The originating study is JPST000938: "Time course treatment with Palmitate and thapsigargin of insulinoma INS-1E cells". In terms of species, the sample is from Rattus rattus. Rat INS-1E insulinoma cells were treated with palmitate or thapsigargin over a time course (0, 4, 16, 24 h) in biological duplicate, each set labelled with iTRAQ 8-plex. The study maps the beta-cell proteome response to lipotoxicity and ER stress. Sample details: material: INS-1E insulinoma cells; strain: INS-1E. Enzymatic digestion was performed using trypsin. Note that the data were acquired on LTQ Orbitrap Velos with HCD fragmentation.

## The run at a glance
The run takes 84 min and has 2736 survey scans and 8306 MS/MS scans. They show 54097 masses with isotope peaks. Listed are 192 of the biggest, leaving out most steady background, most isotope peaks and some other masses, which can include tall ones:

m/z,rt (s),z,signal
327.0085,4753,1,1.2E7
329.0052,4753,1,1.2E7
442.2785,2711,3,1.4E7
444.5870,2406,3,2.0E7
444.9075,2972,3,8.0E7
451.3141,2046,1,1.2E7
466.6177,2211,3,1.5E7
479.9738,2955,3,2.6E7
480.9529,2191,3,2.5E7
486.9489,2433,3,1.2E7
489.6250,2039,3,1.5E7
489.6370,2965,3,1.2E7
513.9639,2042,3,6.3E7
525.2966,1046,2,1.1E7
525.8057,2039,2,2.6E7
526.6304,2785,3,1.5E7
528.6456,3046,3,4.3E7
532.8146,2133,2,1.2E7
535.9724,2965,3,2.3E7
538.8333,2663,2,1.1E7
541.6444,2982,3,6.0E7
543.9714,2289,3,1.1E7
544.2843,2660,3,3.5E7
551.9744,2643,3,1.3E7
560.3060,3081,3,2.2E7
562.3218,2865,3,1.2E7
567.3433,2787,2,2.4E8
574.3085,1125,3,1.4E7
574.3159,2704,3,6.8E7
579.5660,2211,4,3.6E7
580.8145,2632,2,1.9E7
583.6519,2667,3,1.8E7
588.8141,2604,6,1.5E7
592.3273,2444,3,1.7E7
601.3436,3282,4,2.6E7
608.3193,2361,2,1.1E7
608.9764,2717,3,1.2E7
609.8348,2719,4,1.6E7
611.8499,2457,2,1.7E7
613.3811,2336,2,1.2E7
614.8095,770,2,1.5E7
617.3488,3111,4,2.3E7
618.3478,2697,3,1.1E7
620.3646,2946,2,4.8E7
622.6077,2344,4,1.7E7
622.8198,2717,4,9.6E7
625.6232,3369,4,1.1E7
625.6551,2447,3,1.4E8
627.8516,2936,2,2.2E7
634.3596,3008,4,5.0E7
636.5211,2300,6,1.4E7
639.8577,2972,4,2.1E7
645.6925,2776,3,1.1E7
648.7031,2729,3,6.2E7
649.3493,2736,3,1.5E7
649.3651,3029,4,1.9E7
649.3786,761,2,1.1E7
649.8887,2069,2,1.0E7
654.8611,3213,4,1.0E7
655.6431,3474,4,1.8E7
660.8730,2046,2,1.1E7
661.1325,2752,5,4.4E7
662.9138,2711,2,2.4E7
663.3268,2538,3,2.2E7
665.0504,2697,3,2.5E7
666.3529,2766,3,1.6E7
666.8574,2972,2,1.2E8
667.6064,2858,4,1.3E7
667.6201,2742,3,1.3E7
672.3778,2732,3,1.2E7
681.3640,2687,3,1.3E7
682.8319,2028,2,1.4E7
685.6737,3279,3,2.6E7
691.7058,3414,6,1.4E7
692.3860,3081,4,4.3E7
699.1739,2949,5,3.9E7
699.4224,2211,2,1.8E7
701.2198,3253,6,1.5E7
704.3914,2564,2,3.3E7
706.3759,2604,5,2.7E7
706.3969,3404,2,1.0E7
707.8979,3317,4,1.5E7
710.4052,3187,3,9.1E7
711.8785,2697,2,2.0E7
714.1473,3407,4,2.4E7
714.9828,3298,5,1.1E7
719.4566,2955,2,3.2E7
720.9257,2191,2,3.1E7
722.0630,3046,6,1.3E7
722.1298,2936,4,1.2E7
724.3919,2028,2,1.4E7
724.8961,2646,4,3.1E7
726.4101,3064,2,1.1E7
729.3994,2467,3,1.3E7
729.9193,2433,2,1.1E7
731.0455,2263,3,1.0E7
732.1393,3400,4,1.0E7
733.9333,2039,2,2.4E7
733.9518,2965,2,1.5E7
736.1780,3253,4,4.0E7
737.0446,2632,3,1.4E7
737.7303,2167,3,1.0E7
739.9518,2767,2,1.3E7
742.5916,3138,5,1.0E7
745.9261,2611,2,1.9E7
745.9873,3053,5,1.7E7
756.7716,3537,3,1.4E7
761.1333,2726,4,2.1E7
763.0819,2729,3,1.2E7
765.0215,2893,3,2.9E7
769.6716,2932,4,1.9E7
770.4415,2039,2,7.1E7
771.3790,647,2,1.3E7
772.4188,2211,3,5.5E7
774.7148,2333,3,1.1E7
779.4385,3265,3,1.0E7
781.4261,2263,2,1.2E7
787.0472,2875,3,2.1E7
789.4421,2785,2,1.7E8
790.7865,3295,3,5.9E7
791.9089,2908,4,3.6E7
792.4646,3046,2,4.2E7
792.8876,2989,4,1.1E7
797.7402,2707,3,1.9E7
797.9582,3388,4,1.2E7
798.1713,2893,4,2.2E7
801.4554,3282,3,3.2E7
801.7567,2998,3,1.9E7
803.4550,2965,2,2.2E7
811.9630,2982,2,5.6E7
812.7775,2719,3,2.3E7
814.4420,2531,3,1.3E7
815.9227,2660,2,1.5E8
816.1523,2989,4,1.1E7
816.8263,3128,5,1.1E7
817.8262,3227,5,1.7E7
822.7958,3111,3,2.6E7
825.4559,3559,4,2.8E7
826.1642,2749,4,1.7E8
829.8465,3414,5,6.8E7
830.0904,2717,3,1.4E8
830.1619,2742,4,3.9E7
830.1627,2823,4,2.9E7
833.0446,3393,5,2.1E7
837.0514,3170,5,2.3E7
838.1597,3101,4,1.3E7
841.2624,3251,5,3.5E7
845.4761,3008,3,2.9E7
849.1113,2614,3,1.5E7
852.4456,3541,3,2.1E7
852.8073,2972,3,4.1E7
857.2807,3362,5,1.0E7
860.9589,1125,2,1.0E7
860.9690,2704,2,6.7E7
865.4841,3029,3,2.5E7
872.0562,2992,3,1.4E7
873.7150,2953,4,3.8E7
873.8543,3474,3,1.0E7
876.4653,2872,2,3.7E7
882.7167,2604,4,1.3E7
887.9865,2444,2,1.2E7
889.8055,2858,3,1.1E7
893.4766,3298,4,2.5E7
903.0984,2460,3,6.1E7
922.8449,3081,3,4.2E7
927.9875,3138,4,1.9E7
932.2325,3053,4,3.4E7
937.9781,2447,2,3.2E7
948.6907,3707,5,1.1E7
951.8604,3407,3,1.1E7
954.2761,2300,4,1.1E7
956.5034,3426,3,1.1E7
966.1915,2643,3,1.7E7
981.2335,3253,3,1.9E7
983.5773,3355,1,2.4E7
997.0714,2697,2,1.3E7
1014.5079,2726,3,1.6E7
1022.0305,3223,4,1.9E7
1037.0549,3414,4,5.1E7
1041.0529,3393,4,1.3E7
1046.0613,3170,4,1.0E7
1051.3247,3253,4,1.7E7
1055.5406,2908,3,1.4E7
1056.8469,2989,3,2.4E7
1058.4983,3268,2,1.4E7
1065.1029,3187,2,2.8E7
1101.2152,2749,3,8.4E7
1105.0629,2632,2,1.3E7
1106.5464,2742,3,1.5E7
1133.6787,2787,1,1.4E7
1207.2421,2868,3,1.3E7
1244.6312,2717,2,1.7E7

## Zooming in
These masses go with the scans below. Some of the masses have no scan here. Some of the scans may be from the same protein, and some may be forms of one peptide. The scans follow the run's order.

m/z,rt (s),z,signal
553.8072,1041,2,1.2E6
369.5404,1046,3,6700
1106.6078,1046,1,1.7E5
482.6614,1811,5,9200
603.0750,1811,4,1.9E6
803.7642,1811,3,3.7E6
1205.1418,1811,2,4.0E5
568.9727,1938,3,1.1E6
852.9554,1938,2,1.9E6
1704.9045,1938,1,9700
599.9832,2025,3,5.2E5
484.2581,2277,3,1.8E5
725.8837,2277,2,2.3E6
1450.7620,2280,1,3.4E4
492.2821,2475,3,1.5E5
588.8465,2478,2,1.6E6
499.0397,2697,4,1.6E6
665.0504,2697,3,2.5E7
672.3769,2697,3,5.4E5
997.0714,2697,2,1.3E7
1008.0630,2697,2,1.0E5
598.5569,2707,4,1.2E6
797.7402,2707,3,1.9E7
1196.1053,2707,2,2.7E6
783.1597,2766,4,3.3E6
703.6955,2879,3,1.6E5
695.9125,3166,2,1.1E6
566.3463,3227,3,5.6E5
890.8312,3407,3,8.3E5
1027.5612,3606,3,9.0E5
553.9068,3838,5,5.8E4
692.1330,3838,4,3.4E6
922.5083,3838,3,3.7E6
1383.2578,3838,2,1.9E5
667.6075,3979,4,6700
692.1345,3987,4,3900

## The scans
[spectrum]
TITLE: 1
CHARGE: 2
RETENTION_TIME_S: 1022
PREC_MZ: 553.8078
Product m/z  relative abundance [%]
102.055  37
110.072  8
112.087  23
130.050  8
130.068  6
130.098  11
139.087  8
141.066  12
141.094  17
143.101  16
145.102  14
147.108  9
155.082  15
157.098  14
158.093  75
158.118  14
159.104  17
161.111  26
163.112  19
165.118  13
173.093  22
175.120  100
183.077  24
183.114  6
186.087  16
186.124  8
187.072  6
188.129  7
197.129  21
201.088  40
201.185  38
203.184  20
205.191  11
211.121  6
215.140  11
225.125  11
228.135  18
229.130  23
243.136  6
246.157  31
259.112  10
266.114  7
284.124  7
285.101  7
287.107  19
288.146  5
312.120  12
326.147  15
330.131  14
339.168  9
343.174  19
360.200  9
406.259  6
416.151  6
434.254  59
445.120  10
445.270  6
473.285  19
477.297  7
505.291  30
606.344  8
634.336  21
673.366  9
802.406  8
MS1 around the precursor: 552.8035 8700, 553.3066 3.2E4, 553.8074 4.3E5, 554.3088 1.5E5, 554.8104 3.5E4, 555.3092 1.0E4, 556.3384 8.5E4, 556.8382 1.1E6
Labelled peaks:
* 102.055 = Imm-E
* 112.087 = Imm-R-NH3
* 158.093 = y1-NH3
* 175.120 = y1
* 229.130 = y2-NH3
* 246.157 = y2
* 343.174 = y3-NH3
* 360.200 = y3
* 406.259 = a1
* 434.254 = b1
* 473.285 = y4
* 477.297 = a2
* 505.291 = b2
* 606.344 = a3
* 634.336 = b3
* 673.366 = y6
Interpretation: (itraq8)-EAELNAR 99%
Source protein: Nucleobindin-1 (Nucb1, Q63083, Rattus norvegicus)

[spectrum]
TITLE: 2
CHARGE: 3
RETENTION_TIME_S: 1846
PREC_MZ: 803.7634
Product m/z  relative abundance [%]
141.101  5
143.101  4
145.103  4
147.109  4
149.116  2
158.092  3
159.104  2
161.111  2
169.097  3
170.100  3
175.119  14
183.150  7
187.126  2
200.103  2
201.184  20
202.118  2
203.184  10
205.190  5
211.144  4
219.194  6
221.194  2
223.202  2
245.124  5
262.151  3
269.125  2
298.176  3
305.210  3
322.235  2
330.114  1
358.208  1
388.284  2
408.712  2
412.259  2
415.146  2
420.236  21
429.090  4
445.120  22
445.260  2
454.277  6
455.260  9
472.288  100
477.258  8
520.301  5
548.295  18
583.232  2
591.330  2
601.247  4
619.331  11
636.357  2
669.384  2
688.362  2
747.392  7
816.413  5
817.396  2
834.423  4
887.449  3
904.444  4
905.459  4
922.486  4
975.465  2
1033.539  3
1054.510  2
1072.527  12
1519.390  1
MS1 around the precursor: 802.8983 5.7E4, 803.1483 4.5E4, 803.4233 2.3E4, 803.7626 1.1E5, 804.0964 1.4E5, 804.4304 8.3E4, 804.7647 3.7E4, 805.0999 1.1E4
Labelled peaks:
* 141.101 = PA-CO internal
* 158.092 = y1-NH3
* 169.097 = PA internal
* 175.119 = y1
* 183.150 = PL-CO internal
* 200.103 = AQ internal
* 211.144 = PL internal
* 245.124 = y2-NH3
* 262.151 = y2
* 298.176 = PLS internal
* 305.210 = intact tag
* 358.208 = y3-NH3
* 420.236 = b1
* 454.277 = y4-H2O
* 455.260 = y4-NH3
* 472.288 = y4
* 477.258 = b2
* 520.301 = a3
* 548.295 = b3
* 591.330 = a4
* 601.247 = PASETD internal
* 619.331 = b4
* 669.384 = b8++
* 688.362 = y6
* 747.392 = b5
* 816.413 = b6-H2O
* 817.396 = y7
* 834.423 = b6
* 887.449 = b7-H2O
* 904.444 = y8
* 905.459 = b7
* 922.486 = y15-H2O++
* 975.465 = y9
* 1054.510 = y10-H2O
* 1072.527 = y10
Interpretation: (itraq8)-DGAAQSAK(itraq8)PASETDPLSR 99%
Source protein: E3 ubiquitin-protein ligase RNF114 (Rnf114, Q6J2U6, Rattus norvegicus)

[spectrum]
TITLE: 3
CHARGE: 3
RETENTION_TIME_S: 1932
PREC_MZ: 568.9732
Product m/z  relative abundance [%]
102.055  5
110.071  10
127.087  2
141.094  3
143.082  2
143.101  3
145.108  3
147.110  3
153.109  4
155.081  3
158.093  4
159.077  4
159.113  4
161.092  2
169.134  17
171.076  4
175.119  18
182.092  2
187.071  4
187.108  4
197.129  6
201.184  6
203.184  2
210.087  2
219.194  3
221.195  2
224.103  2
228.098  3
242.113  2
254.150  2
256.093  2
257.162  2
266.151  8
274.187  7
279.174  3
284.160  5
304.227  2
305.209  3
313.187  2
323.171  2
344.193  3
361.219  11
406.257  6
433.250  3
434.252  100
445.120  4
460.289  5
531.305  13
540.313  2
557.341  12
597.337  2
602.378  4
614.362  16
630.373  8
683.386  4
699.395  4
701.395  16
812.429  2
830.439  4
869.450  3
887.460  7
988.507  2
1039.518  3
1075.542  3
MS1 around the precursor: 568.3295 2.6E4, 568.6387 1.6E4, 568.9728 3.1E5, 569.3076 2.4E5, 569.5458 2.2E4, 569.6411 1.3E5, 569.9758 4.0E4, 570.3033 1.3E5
Labelled peaks:
* 102.055 = Imm-E
* 127.087 = GP-CO internal
* 155.081 = GP internal
* 158.093 = y1-NH3
* 159.077 = TG internal
* 159.113 = VS-CO internal
* 169.134 = PV-CO internal
* 175.119 = y1
* 187.071 = GE internal
* 187.108 = VS internal
* 197.129 = PV internal
* 224.103 = SGP-H2O internal
* 242.113 = SGP internal
* 254.150 = GPV internal
* 257.162 = y2-NH3
* 266.151 = PVS-H2O internal
* 274.187 = y2
* 279.174 = y5++
* 284.160 = PVS internal
* 305.209 = intact tag
* 344.193 = y3-NH3
* 361.219 = y3
* 406.257 = a1
* 434.252 = b1
* 460.289 = y4
* 531.305 = b2
* 540.313 = y5-NH3
* 557.341 = y5
* 597.337 = y6-NH3
* 602.378 = a3
* 614.362 = y6
* 630.373 = b3
* 683.386 = y7-H2O
* 699.395 = b4-H2O
* 701.395 = y7
* 812.429 = y8-H2O
* 830.439 = y8
* 869.450 = y9-H2O
* 887.460 = y9
* 988.507 = y10
* 1075.542 = y11
Interpretation: (itraq8)-EPVSTGESGPVSVR 99%
Source protein: G protein-regulated inducer of neurite outgrowth 1 (Gprin1, A0A8I6AJM0, Rattus norvegicus)

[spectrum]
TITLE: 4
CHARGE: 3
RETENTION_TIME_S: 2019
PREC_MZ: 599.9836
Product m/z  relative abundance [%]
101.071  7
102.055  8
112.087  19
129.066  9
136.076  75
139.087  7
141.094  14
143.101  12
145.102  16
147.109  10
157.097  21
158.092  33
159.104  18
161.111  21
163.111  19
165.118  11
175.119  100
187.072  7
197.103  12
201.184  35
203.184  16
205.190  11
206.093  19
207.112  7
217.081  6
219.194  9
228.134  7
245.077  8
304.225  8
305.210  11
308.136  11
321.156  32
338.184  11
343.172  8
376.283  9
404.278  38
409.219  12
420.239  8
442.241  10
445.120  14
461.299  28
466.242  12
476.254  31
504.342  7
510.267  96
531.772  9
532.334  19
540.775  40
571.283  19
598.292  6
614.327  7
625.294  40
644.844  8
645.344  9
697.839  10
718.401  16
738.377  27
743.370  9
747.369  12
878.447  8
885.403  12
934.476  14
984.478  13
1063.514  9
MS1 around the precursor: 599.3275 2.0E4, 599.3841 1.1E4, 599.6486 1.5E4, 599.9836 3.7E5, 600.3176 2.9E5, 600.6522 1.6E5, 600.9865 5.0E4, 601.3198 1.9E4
Labelled peaks:
* 101.071 = GA-CO internal
* 102.055 = Imm-E
* 112.087 = Imm-R-NH3
* 129.066 = GA internal
* 136.076 = Imm-Y
* 158.092 = y1-NH3
* 175.119 = y1
* 187.072 = AD internal
* 217.081 = DT internal
* 245.077 = DE internal
* 305.210 = intact tag
* 321.156 = y2-NH3
* 338.184 = y2
* 343.172 = EGR internal
* 376.283 = a1
* 404.278 = b1
* 409.219 = y3
* 442.241 = GRID internal
* 461.299 = b2
* 476.254 = y8++
* 504.342 = a3
* 510.267 = y4
* 531.772 = y9-H2O++
* 532.334 = b3
* 540.775 = y9++
* 598.292 = y10++
* 625.294 = y5
* 644.844 = b10++
* 645.344 = b10++ isotope
* 697.839 = y13++
* 718.401 = b5
* 738.377 = y6
* 934.476 = y8-NH3
* 1063.514 = y9-NH3
Interpretation: (itraq8)-VGAADEGRIDTAYR 99%
Source protein: Alanine--tRNA ligase, mitochondrial (Aars2, D3ZX08, Rattus norvegicus)

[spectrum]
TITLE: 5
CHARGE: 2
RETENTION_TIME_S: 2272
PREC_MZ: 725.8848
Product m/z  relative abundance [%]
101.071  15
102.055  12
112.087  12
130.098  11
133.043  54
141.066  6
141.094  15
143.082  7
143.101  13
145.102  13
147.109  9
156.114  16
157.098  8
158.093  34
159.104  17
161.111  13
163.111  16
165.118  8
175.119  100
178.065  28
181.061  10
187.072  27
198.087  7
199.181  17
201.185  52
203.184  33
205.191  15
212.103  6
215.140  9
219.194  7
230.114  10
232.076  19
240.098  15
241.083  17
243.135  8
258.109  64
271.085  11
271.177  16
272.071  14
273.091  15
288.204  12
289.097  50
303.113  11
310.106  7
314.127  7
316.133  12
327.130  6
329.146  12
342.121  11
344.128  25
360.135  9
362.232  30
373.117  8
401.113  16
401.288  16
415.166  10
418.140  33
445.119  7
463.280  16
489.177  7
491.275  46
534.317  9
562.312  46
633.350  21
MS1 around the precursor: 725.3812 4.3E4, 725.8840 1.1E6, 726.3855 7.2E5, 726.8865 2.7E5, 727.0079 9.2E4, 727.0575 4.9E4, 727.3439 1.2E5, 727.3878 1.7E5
Labelled peaks:
* 101.071 = Imm-Q
* 102.055 = Imm-E
* 112.087 = Imm-R-NH3
* 133.043 = Imm-C(cam)
* 158.093 = y1-NH3
* 175.119 = y1
* 271.177 = y2-NH3
* 288.204 = y2
* 303.113 = AAC(cam) internal
* 360.135 = AC(cam)Q internal
* 362.232 = b1
* 401.288 = y3
* 418.140 = C(cam)QE internal
* 463.280 = a2
* 489.177 = AC(cam)QE internal
* 491.275 = b2
* 534.317 = a3
* 562.312 = b3
* 633.350 = b4
Interpretation: (itraq8)-GEAAC(cam)QELLR 99%
Source protein: Nucleolar protein 3 (Nol3, Q62881, Rattus norvegicus)

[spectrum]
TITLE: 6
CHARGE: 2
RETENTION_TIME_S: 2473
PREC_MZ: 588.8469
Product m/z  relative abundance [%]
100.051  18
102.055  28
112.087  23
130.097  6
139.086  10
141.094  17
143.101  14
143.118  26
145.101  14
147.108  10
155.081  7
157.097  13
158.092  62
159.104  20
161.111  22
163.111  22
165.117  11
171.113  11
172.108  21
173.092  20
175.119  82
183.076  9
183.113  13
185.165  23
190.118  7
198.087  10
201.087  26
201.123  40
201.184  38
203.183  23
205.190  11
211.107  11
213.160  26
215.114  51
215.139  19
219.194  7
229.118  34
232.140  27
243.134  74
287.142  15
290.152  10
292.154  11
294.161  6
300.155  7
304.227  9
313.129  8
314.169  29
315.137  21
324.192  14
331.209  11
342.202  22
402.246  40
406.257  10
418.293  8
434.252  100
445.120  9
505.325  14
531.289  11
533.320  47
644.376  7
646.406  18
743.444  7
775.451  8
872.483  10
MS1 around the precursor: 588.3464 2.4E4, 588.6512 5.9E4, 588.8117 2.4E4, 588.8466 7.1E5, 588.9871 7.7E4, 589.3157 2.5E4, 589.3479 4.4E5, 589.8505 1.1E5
Labelled peaks:
* 102.055 = Imm-E
* 112.087 = Imm-R-NH3
* 158.092 = y1-NH3
* 175.119 = y1
* 215.114 = y2-NH3
* 232.140 = y2
* 300.155 = EAV internal
* 314.169 = LEA internal
* 324.192 = VLE-H2O internal
* 331.209 = y3
* 342.202 = VLE internal
* 402.246 = y4
* 406.257 = a1
* 434.252 = b1
* 505.325 = a2
* 531.289 = y5
* 533.320 = b2
* 644.376 = y6
* 646.406 = b3
* 743.444 = y7
* 775.451 = b4
Interpretation: (itraq8)-EVLEAVGR 98%
Source protein: Serine-protein kinase ATM (Atm, A0ABK0LQX5, Rattus norvegicus)

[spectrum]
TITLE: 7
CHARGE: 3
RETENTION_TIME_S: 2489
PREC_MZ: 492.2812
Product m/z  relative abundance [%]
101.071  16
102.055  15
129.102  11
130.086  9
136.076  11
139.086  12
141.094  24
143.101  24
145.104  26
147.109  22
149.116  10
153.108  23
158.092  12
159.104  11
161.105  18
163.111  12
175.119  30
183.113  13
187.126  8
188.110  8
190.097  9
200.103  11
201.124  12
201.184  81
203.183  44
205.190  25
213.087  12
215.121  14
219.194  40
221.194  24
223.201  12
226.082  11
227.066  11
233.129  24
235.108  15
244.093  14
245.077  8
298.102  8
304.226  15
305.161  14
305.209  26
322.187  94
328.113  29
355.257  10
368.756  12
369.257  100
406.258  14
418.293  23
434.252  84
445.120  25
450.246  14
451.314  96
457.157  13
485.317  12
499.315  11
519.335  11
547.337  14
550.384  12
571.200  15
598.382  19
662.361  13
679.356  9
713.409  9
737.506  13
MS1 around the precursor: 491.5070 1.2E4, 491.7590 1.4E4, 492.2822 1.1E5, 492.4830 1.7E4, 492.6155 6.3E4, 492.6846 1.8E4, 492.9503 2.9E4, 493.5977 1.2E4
Labelled peaks:
* 102.055 = Imm-E
* 305.209 = intact tag
* 406.258 = b1
* 434.252 = y4++
* 451.314 = y1
Interpretation: (itraq8)-TMAEMRK(itraq8) 65%
Source protein: Cyclin-G-associated kinase (Gak, P97874, Rattus norvegicus), if the peptide is right

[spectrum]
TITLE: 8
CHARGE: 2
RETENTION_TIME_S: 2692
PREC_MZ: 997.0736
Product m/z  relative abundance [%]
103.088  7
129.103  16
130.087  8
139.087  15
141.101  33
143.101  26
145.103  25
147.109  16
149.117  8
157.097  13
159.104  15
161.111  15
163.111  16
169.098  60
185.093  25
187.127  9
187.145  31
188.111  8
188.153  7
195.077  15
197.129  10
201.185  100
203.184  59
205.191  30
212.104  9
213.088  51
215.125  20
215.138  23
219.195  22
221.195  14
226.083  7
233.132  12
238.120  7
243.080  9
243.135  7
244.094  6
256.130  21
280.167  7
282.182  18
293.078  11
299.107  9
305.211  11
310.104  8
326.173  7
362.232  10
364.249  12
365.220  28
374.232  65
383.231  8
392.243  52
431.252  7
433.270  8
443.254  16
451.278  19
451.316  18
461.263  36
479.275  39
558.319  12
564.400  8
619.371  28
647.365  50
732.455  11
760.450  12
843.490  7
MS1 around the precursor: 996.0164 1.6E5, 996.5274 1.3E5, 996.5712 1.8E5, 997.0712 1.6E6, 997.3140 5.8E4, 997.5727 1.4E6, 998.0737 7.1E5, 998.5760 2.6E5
Labelled peaks:
* 238.120 = SPA-H2O internal
* 256.130 = SPA internal
* 282.182 = PAI internal
* 305.211 = intact tag
* 326.173 = PDI internal
* 364.249 = a1
* 383.231 = PAIT internal
* 392.243 = b1
* 451.278 = a2
* 451.316 = y1
* 461.263 = b2-H2O
* 479.275 = b2
* 558.319 = b3-H2O
* 564.400 = y2
* 619.371 = a4
* 647.365 = b4
* 732.455 = a5
* 760.450 = b5
* 843.490 = b6-H2O
Interpretation: (itraq8)-SSPAITLENPDIK(itraq8) 99%
Source protein: NADH-cytochrome b5 reductase 3 (Cyb5r3, P20070, Rattus norvegicus)

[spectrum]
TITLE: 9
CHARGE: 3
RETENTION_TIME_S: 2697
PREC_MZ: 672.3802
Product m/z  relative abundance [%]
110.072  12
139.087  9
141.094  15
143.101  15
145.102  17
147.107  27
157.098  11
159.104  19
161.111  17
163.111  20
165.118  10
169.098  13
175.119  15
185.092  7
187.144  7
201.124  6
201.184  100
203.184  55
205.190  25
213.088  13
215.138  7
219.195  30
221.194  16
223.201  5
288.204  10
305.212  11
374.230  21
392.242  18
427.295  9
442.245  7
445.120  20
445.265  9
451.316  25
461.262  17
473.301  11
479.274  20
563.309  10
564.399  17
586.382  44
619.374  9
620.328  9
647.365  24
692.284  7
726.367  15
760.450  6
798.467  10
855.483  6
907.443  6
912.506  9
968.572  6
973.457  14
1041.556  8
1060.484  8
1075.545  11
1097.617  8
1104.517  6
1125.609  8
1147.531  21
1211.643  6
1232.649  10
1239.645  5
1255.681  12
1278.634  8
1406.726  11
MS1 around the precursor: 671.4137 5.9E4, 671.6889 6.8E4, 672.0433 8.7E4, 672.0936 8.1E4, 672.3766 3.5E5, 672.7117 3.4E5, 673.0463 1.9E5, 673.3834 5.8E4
Against scan 8, the neutral mass is about 21.99 Da heavier. Recurring here: scan 8's b1, b2, b4, b5, y1 and y2.
Labelled peaks:
* 305.212 = intact tag
* 392.242 = b1
* 451.316 = y1
* 461.262 = b2-H2O
* 479.274 = b2
* 564.399 = y2
* 619.374 = a4
* 647.365 = b4
* 760.450 = b5
* 1041.556 = y6
* 1097.617 = a8
* 1125.609 = b8
* 1211.643 = a9
* 1239.645 = b9
* 1255.681 = y8
Interpretation: (itraq8)-SSPAITLENPDIK(itraq8) + a sodium ion in place of a proton (+21.982 Da) (site open) 90%
Source protein: NADH-cytochrome b5 reductase 3 (Cyb5r3, P20070, Rattus norvegicus)

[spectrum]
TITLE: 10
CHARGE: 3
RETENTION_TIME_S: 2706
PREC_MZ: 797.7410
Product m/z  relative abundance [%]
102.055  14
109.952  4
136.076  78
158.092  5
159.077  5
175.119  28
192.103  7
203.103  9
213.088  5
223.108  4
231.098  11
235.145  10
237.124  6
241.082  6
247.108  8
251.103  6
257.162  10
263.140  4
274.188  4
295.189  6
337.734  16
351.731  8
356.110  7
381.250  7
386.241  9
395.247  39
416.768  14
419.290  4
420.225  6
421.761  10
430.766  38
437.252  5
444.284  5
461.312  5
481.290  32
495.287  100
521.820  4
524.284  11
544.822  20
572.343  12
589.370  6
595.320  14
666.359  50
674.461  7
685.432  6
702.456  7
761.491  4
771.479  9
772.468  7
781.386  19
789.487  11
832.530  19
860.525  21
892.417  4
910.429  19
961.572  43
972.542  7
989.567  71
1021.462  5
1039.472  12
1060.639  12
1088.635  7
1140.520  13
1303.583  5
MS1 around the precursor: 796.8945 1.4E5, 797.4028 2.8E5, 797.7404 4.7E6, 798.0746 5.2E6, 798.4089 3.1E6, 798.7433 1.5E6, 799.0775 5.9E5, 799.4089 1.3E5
Labelled peaks:
* 102.055 = Imm-E
* 136.076 = Imm-Y
* 158.092 = y1-NH3
* 159.077 = SA internal
* 175.119 = y1
* 203.103 = TE-CO internal
* 213.088 = TE-H2O internal
* 223.108 = SY-CO internal
* 231.098 = TE internal
* 235.145 = VY-CO internal
* 251.103 = SY internal
* 257.162 = y2-NH3
* 263.140 = VY internal
* 274.188 = y2
* 295.189 = b3++
* 351.731 = b4++
* 386.241 = b5-H2O++
* 395.247 = b5++
* 420.225 = y3-NH3
* 421.761 = b6-H2O++
* 430.766 = b6++
* 437.252 = y3
* 461.312 = b1
* 495.287 = b7++
* 524.284 = y4
* 544.822 = b8++
* 572.343 = b3-NH3
* 589.370 = b3
* 595.320 = y5
* 666.359 = y6
* 674.461 = a4
* 685.432 = b4-NH3
* 702.456 = b4
* 761.491 = a5
* 771.479 = b5-H2O
* 772.468 = b5-NH3
* 781.386 = y7
* 789.487 = b5
* 832.530 = a6
* 860.525 = b6
* 892.417 = y8-H2O
* 910.429 = y8
* 961.572 = a7
* 972.542 = b7-NH3
* 989.567 = b7
* 1021.462 = y9-H2O
* 1039.472 = y9
* 1060.639 = a8
* 1088.635 = b8
* 1140.520 = y10
* 1303.583 = y11
Interpretation: (itraq8)-RGAISAEVYTEEDAASYVR 99%
Source protein: cAMP-dependent protein kinase type I-alpha regulatory subunit (Prkar1a, P09456, Rattus norvegicus)

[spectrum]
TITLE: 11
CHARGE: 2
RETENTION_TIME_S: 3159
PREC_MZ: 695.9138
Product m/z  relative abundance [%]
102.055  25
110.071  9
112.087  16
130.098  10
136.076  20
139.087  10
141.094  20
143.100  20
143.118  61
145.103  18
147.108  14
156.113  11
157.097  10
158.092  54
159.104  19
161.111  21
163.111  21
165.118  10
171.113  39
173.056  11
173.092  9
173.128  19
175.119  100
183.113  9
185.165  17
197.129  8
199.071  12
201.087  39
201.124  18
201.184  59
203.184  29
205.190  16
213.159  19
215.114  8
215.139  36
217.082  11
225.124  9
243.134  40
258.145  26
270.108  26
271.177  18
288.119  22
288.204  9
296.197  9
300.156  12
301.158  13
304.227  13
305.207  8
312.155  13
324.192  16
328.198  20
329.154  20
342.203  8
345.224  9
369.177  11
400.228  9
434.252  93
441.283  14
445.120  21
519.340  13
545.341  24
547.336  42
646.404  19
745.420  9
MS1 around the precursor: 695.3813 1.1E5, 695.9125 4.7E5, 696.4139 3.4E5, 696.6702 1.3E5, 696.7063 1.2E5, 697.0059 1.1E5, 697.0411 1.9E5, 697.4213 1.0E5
Labelled peaks:
* 102.055 = Imm-E
* 112.087 = Imm-R-NH3
* 158.092 = y1-NH3
* 175.119 = y1
* 258.145 = SLG internal
* 270.108 = AES-H2O internal
* 271.177 = y2-NH3
* 288.119 = AES internal
* 288.204 = y2
* 300.156 = VAE internal
* 305.207 = intact tag
* 328.198 = y3-NH3
* 345.224 = y3
* 434.252 = b1
* 441.283 = y4-NH3
* 519.340 = a2
* 545.341 = y5
* 547.336 = b2
* 646.404 = b3
* 745.420 = y7
Interpretation: (itraq8)-ELVAESLGIR 99%
Source protein: Cdc42-interacting protein 4 (Trip10, P97531, Rattus norvegicus)

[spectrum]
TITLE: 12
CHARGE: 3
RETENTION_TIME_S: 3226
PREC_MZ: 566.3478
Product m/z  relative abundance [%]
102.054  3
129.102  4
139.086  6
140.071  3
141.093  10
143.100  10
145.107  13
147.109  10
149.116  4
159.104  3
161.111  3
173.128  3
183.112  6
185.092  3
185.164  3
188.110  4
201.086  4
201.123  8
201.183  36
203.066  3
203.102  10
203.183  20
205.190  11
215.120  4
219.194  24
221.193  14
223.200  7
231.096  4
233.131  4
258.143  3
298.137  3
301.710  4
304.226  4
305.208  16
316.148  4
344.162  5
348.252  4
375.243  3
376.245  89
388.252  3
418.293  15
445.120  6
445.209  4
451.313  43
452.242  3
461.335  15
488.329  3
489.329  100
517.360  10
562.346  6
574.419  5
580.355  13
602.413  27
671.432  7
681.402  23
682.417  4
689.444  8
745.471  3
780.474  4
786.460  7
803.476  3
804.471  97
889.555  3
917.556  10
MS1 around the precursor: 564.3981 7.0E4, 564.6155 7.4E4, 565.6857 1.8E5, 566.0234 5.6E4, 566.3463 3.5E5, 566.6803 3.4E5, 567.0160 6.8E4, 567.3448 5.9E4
Labelled peaks:
* 102.054 = Imm-E
* 173.128 = LS-CO internal
* 183.112 = LS-H2O internal
* 201.123 = LS internal
* 203.066 = SD internal
* 203.102 = TE-CO internal
* 231.096 = TE internal
* 298.137 = LSD-H2O internal
* 305.208 = intact tag
* 316.148 = LSD internal
* 348.252 = a1
* 376.245 = b1
* 451.313 = y1
* 461.335 = a2
* 489.329 = b2
* 562.346 = y2-H2O
* 574.419 = a3
* 580.355 = y2
* 602.413 = b3
* 671.432 = b4-H2O
* 681.402 = y3
* 682.417 = y3 isotope
* 689.444 = b4
* 780.474 = y4
* 786.460 = b5-H2O
* 804.471 = b5
* 889.555 = a6
* 917.556 = b6
Interpretation: (itraq8)-ALLSDLVTEK(itraq8) 99%
Source protein: Similar to RIKEN cDNA 4931419K03 (Predicted) (Mfsd9, A6INP5, Rattus norvegicus)

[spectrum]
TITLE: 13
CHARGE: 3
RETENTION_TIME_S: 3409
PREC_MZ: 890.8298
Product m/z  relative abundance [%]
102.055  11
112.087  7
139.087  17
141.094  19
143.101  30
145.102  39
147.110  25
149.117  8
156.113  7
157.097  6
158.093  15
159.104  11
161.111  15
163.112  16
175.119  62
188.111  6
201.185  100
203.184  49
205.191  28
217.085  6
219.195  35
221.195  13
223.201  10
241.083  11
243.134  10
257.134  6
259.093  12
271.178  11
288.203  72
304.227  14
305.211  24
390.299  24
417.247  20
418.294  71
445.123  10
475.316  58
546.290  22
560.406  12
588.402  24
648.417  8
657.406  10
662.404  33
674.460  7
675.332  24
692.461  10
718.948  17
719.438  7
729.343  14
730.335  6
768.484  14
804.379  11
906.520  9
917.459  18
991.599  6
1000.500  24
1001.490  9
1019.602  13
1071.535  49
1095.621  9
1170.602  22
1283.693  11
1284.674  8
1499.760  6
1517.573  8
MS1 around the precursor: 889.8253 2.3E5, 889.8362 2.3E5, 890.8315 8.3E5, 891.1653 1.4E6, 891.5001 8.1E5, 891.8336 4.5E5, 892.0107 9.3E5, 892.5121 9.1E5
Labelled peaks:
* 102.055 = Imm-E
* 112.087 = Imm-R-NH3
* 158.093 = y1-NH3
* 175.119 = y1
* 217.085 = SE internal
* 241.083 = EE-H2O internal
* 243.134 = EL internal
* 259.093 = EE internal
* 271.178 = y2-NH3
* 288.203 = y2
* 305.211 = intact tag
* 390.299 = a1
* 417.247 = y3
* 418.294 = b1
* 475.316 = b2
* 546.290 = y4
* 560.406 = a3
* 588.402 = b3
* 662.404 = b7++
* 675.332 = y5
* 718.948 = b8++
* 719.438 = b8++ isotope
* 768.484 = b9++
* 804.379 = y6
* 917.459 = y7
* 1000.500 = y8-CH4SO
* 1001.490 = y8-CH4SO isotope
* 1071.535 = y9-CH4SO
* 1170.602 = y10-CH4SO
* 1283.693 = y11-CH4SO
* 1499.760 = y13-CH4SO
Interpretation: (itraq8)-IGISK(itraq8)SELVAM(ox)LEEEELR 99%
Source protein: ADP-ribosylation factor-like protein 1 (Arl1, P61212, Rattus norvegicus)

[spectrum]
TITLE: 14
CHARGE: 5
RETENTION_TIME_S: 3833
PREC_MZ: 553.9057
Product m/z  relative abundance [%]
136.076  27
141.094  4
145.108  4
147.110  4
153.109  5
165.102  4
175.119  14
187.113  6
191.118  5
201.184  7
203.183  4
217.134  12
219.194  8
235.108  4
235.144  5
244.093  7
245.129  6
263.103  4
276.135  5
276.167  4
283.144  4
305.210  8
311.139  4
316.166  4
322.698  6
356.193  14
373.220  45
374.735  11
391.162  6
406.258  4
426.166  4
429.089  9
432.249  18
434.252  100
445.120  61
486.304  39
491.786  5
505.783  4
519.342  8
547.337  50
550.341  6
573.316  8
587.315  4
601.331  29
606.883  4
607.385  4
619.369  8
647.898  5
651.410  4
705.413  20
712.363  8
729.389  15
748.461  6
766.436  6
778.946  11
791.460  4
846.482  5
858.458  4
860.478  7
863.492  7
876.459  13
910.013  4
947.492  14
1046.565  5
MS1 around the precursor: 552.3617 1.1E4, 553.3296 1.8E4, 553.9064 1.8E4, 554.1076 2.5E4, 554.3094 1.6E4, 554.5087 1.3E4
Labelled peaks:
* 136.076 = Imm-Y
* 175.119 = y1
* 187.113 = y3++
* 217.134 = PF-CO internal
* 235.108 = DF-CO internal
* 235.144 = y4-NH3++
* 244.093 = QD internal
* 245.129 = PF internal
* 263.103 = DF internal
* 276.135 = FQ internal
* 276.167 = y2
* 283.144 = FY-CO internal
* 305.210 = intact tag
* 311.139 = FY internal
* 316.166 = PFA internal
* 356.193 = y3-NH3
* 373.220 = y3
* 391.162 = FQD internal
* 406.258 = a1
* 426.166 = DFY internal
* 434.252 = b1
* 486.304 = y4
* 519.342 = a2
* 547.337 = b2
* 601.331 = y5
* 619.369 = AK(itraq8)D internal
* 647.898 = b6++
* 651.410 = FAK(itraq8) internal
* 705.413 = b7++
* 712.363 = y6-NH3
* 729.389 = y6
* 748.461 = PFAK(itraq8) internal
* 766.436 = FAK(itraq8)D internal
* 778.946 = b8++
* 791.460 = b4
* 858.458 = y7-H2O
* 860.478 = b9++
* 863.492 = PFAK(itraq8)D internal
* 876.459 = y7
* 910.013 = b10++
* 947.492 = y8
* 1046.565 = y9
Interpretation: (itraq8)-EIPFAK(itraq8)DFYVAFQDLPTR 99%
Source protein: DNA replication licensing factor MCM6 (Mcm6, A0ABK0L4H1, Rattus norvegicus)

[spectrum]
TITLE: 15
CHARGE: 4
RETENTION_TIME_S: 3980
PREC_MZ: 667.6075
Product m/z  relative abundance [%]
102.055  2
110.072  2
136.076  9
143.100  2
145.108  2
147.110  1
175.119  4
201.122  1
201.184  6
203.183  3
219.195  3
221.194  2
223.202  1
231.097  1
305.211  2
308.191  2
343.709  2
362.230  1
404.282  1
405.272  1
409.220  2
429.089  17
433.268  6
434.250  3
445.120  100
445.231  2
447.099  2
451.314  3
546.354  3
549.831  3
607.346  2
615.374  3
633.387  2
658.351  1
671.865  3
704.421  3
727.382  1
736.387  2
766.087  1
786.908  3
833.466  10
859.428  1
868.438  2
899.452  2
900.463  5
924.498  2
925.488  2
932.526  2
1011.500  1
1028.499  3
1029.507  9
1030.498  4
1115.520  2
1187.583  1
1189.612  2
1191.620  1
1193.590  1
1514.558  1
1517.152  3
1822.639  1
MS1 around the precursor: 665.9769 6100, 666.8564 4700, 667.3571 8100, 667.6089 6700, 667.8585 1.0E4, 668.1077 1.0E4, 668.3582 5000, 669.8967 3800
Labelled peaks:
* 102.055 = Imm-E
* 136.076 = Imm-Y
* 305.211 = intact tag
* 362.230 = b1
* 405.272 = a2
* 433.268 = b2
* 451.314 = y1
* 546.354 = b3
* 549.831 = y7++
* 607.346 = y8++
* 615.374 = b4-H2O
* 633.387 = b4
* 671.865 = y9++
* 704.421 = b5
* 727.382 = y10-H2O++
* 736.387 = y10++
* 786.908 = y11++
* 833.466 = b6
* 859.428 = y12-H2O++
* 868.438 = y12++
* 932.526 = b7
Interpretation: (itraq8)-GAISAEVYTEEDAASYVRK(itraq8) 99%
Source protein: cAMP-dependent protein kinase type I-alpha regulatory subunit (Prkar1a, P09456, Rattus norvegicus)

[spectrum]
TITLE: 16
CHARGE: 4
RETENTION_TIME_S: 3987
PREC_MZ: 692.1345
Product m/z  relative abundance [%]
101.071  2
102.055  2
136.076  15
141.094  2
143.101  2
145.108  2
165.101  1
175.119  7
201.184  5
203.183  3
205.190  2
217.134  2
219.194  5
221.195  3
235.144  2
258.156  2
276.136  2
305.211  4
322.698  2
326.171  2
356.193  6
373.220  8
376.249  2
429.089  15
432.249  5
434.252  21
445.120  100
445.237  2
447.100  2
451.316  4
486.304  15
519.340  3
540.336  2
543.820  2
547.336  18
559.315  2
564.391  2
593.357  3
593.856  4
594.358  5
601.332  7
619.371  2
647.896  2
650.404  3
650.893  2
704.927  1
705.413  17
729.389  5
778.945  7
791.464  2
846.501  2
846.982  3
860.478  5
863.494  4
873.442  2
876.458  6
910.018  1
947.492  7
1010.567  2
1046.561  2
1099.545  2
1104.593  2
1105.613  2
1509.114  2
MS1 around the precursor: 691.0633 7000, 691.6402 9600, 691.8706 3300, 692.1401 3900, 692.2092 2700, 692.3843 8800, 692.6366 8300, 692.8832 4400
Same neutral mass as scan 14, in a different charge state, but 3 min later. Recurring here: scan 14's y1, y3, y4, y5, y6, y7, y8 and y9.
Labelled peaks:
* 101.071 = Imm-Q
* 102.055 = Imm-E
* 136.076 = Imm-Y
* 175.119 = y1
* 235.144 = y4-NH3++
* 258.156 = y2-H2O
* 276.136 = FQ internal
* 305.211 = intact tag
* 326.171 = DLP internal
* 356.193 = y3-NH3
* 373.220 = y3
* 434.252 = b1
* 486.304 = y4
* 519.340 = a2
* 547.336 = b2
* 601.332 = y5
* 619.371 = AK(itraq8)D internal
* 647.896 = b6++
* 705.413 = b7++
* 729.389 = y6
* 778.945 = b8++
* 791.464 = b4
* 860.478 = b9++
* 863.494 = PFAK(itraq8)D internal
* 876.458 = y7
* 910.018 = b10++
* 947.492 = y8
* 1010.567 = b12-NH3++
* 1046.561 = y9
Interpretation: (itraq8)-EIPFAK(itraq8)DFYVAFQDLPTR 99%
Source protein: DNA replication licensing factor MCM6 (Mcm6, A0ABK0L4H1, Rattus norvegicus)

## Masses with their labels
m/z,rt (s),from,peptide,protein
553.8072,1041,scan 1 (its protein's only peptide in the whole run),(itraq8)-EAELNAR,Nucb1 (rests on one peptide)
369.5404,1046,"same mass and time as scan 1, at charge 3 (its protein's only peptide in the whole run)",(itraq8)-EAELNAR,Nucb1 (rests on one peptide)
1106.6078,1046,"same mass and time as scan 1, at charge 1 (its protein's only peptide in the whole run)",(itraq8)-EAELNAR,Nucb1 (rests on one peptide)
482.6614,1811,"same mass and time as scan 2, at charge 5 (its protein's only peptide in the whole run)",(itraq8)-DGAAQSAK(itraq8)PASETDPLSR,Rnf114 (rests on one peptide)
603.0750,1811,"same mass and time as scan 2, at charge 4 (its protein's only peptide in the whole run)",(itraq8)-DGAAQSAK(itraq8)PASETDPLSR,Rnf114 (rests on one peptide)
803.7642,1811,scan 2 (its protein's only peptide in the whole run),(itraq8)-DGAAQSAK(itraq8)PASETDPLSR,Rnf114 (rests on one peptide)
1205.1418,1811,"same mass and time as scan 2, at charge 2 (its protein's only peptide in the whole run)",(itraq8)-DGAAQSAK(itraq8)PASETDPLSR,Rnf114 (rests on one peptide)
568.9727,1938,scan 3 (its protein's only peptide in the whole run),(itraq8)-EPVSTGESGPVSVR,Gprin1 (rests on one peptide)
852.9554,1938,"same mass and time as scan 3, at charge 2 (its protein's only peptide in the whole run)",(itraq8)-EPVSTGESGPVSVR,Gprin1 (rests on one peptide)
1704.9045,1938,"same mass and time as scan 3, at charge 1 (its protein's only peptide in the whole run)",(itraq8)-EPVSTGESGPVSVR,Gprin1 (rests on one peptide)
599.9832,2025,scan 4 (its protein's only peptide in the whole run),(itraq8)-VGAADEGRIDTAYR,Aars2 (rests on one peptide)
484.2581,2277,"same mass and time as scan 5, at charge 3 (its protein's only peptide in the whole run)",(itraq8)-GEAAC(cam)QELLR,Nol3 (rests on one peptide)
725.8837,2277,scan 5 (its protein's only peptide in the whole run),(itraq8)-GEAAC(cam)QELLR,Nol3 (rests on one peptide)
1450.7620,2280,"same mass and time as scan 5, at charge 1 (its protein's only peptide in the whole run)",(itraq8)-GEAAC(cam)QELLR,Nol3 (rests on one peptide)
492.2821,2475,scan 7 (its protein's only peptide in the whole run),(itraq8)-TMAEMRK(itraq8) (uncertain),"Gak, if the peptide is right (rests on one peptide)"
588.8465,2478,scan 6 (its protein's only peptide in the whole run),(itraq8)-EVLEAVGR,Atm (rests on one peptide)
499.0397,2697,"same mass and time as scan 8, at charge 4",(itraq8)-SSPAITLENPDIK(itraq8),Cyb5r3
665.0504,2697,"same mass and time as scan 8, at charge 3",(itraq8)-SSPAITLENPDIK(itraq8),Cyb5r3
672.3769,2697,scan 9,(itraq8)-SSPAITLENPDIK(itraq8) with a sodium ion in place of a proton (+21.982 Da) (unlocalised),Cyb5r3
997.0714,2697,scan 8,(itraq8)-SSPAITLENPDIK(itraq8),Cyb5r3
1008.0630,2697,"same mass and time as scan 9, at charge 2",(itraq8)-SSPAITLENPDIK(itraq8) + a sodium ion in place of a proton (+21.982 Da) (site open),Cyb5r3
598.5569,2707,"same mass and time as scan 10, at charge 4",(itraq8)-RGAISAEVYTEEDAASYVR,Prkar1a
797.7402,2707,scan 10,(itraq8)-RGAISAEVYTEEDAASYVR,Prkar1a
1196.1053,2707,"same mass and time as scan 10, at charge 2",(itraq8)-RGAISAEVYTEEDAASYVR,Prkar1a
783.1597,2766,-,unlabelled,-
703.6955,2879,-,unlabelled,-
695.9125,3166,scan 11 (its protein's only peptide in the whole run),(itraq8)-ELVAESLGIR,Trip10 (rests on one peptide)
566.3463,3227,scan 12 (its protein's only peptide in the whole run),(itraq8)-ALLSDLVTEK(itraq8),Mfsd9 (rests on one peptide)
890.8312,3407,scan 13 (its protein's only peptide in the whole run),(itraq8)-IGISK(itraq8)SELVAM(ox)LEEEELR,Arl1 (rests on one peptide)
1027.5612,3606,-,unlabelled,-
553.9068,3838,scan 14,(itraq8)-EIPFAK(itraq8)DFYVAFQDLPTR,Mcm6
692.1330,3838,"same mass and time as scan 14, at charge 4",(itraq8)-EIPFAK(itraq8)DFYVAFQDLPTR,Mcm6
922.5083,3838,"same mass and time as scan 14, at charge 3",(itraq8)-EIPFAK(itraq8)DFYVAFQDLPTR,Mcm6
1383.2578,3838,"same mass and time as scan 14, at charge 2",(itraq8)-EIPFAK(itraq8)DFYVAFQDLPTR,Mcm6
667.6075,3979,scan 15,(itraq8)-GAISAEVYTEEDAASYVRK(itraq8),Prkar1a
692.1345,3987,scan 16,(itraq8)-EIPFAK(itraq8)DFYVAFQDLPTR,Mcm6

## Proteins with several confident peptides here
- Scans 10 and 15: 2 peptides of cAMP-dependent protein kinase type I-alpha regulatory subunit (Prkar1a, P09456, Rattus norvegicus). These scans cover residues 97-116 of its 381 residues.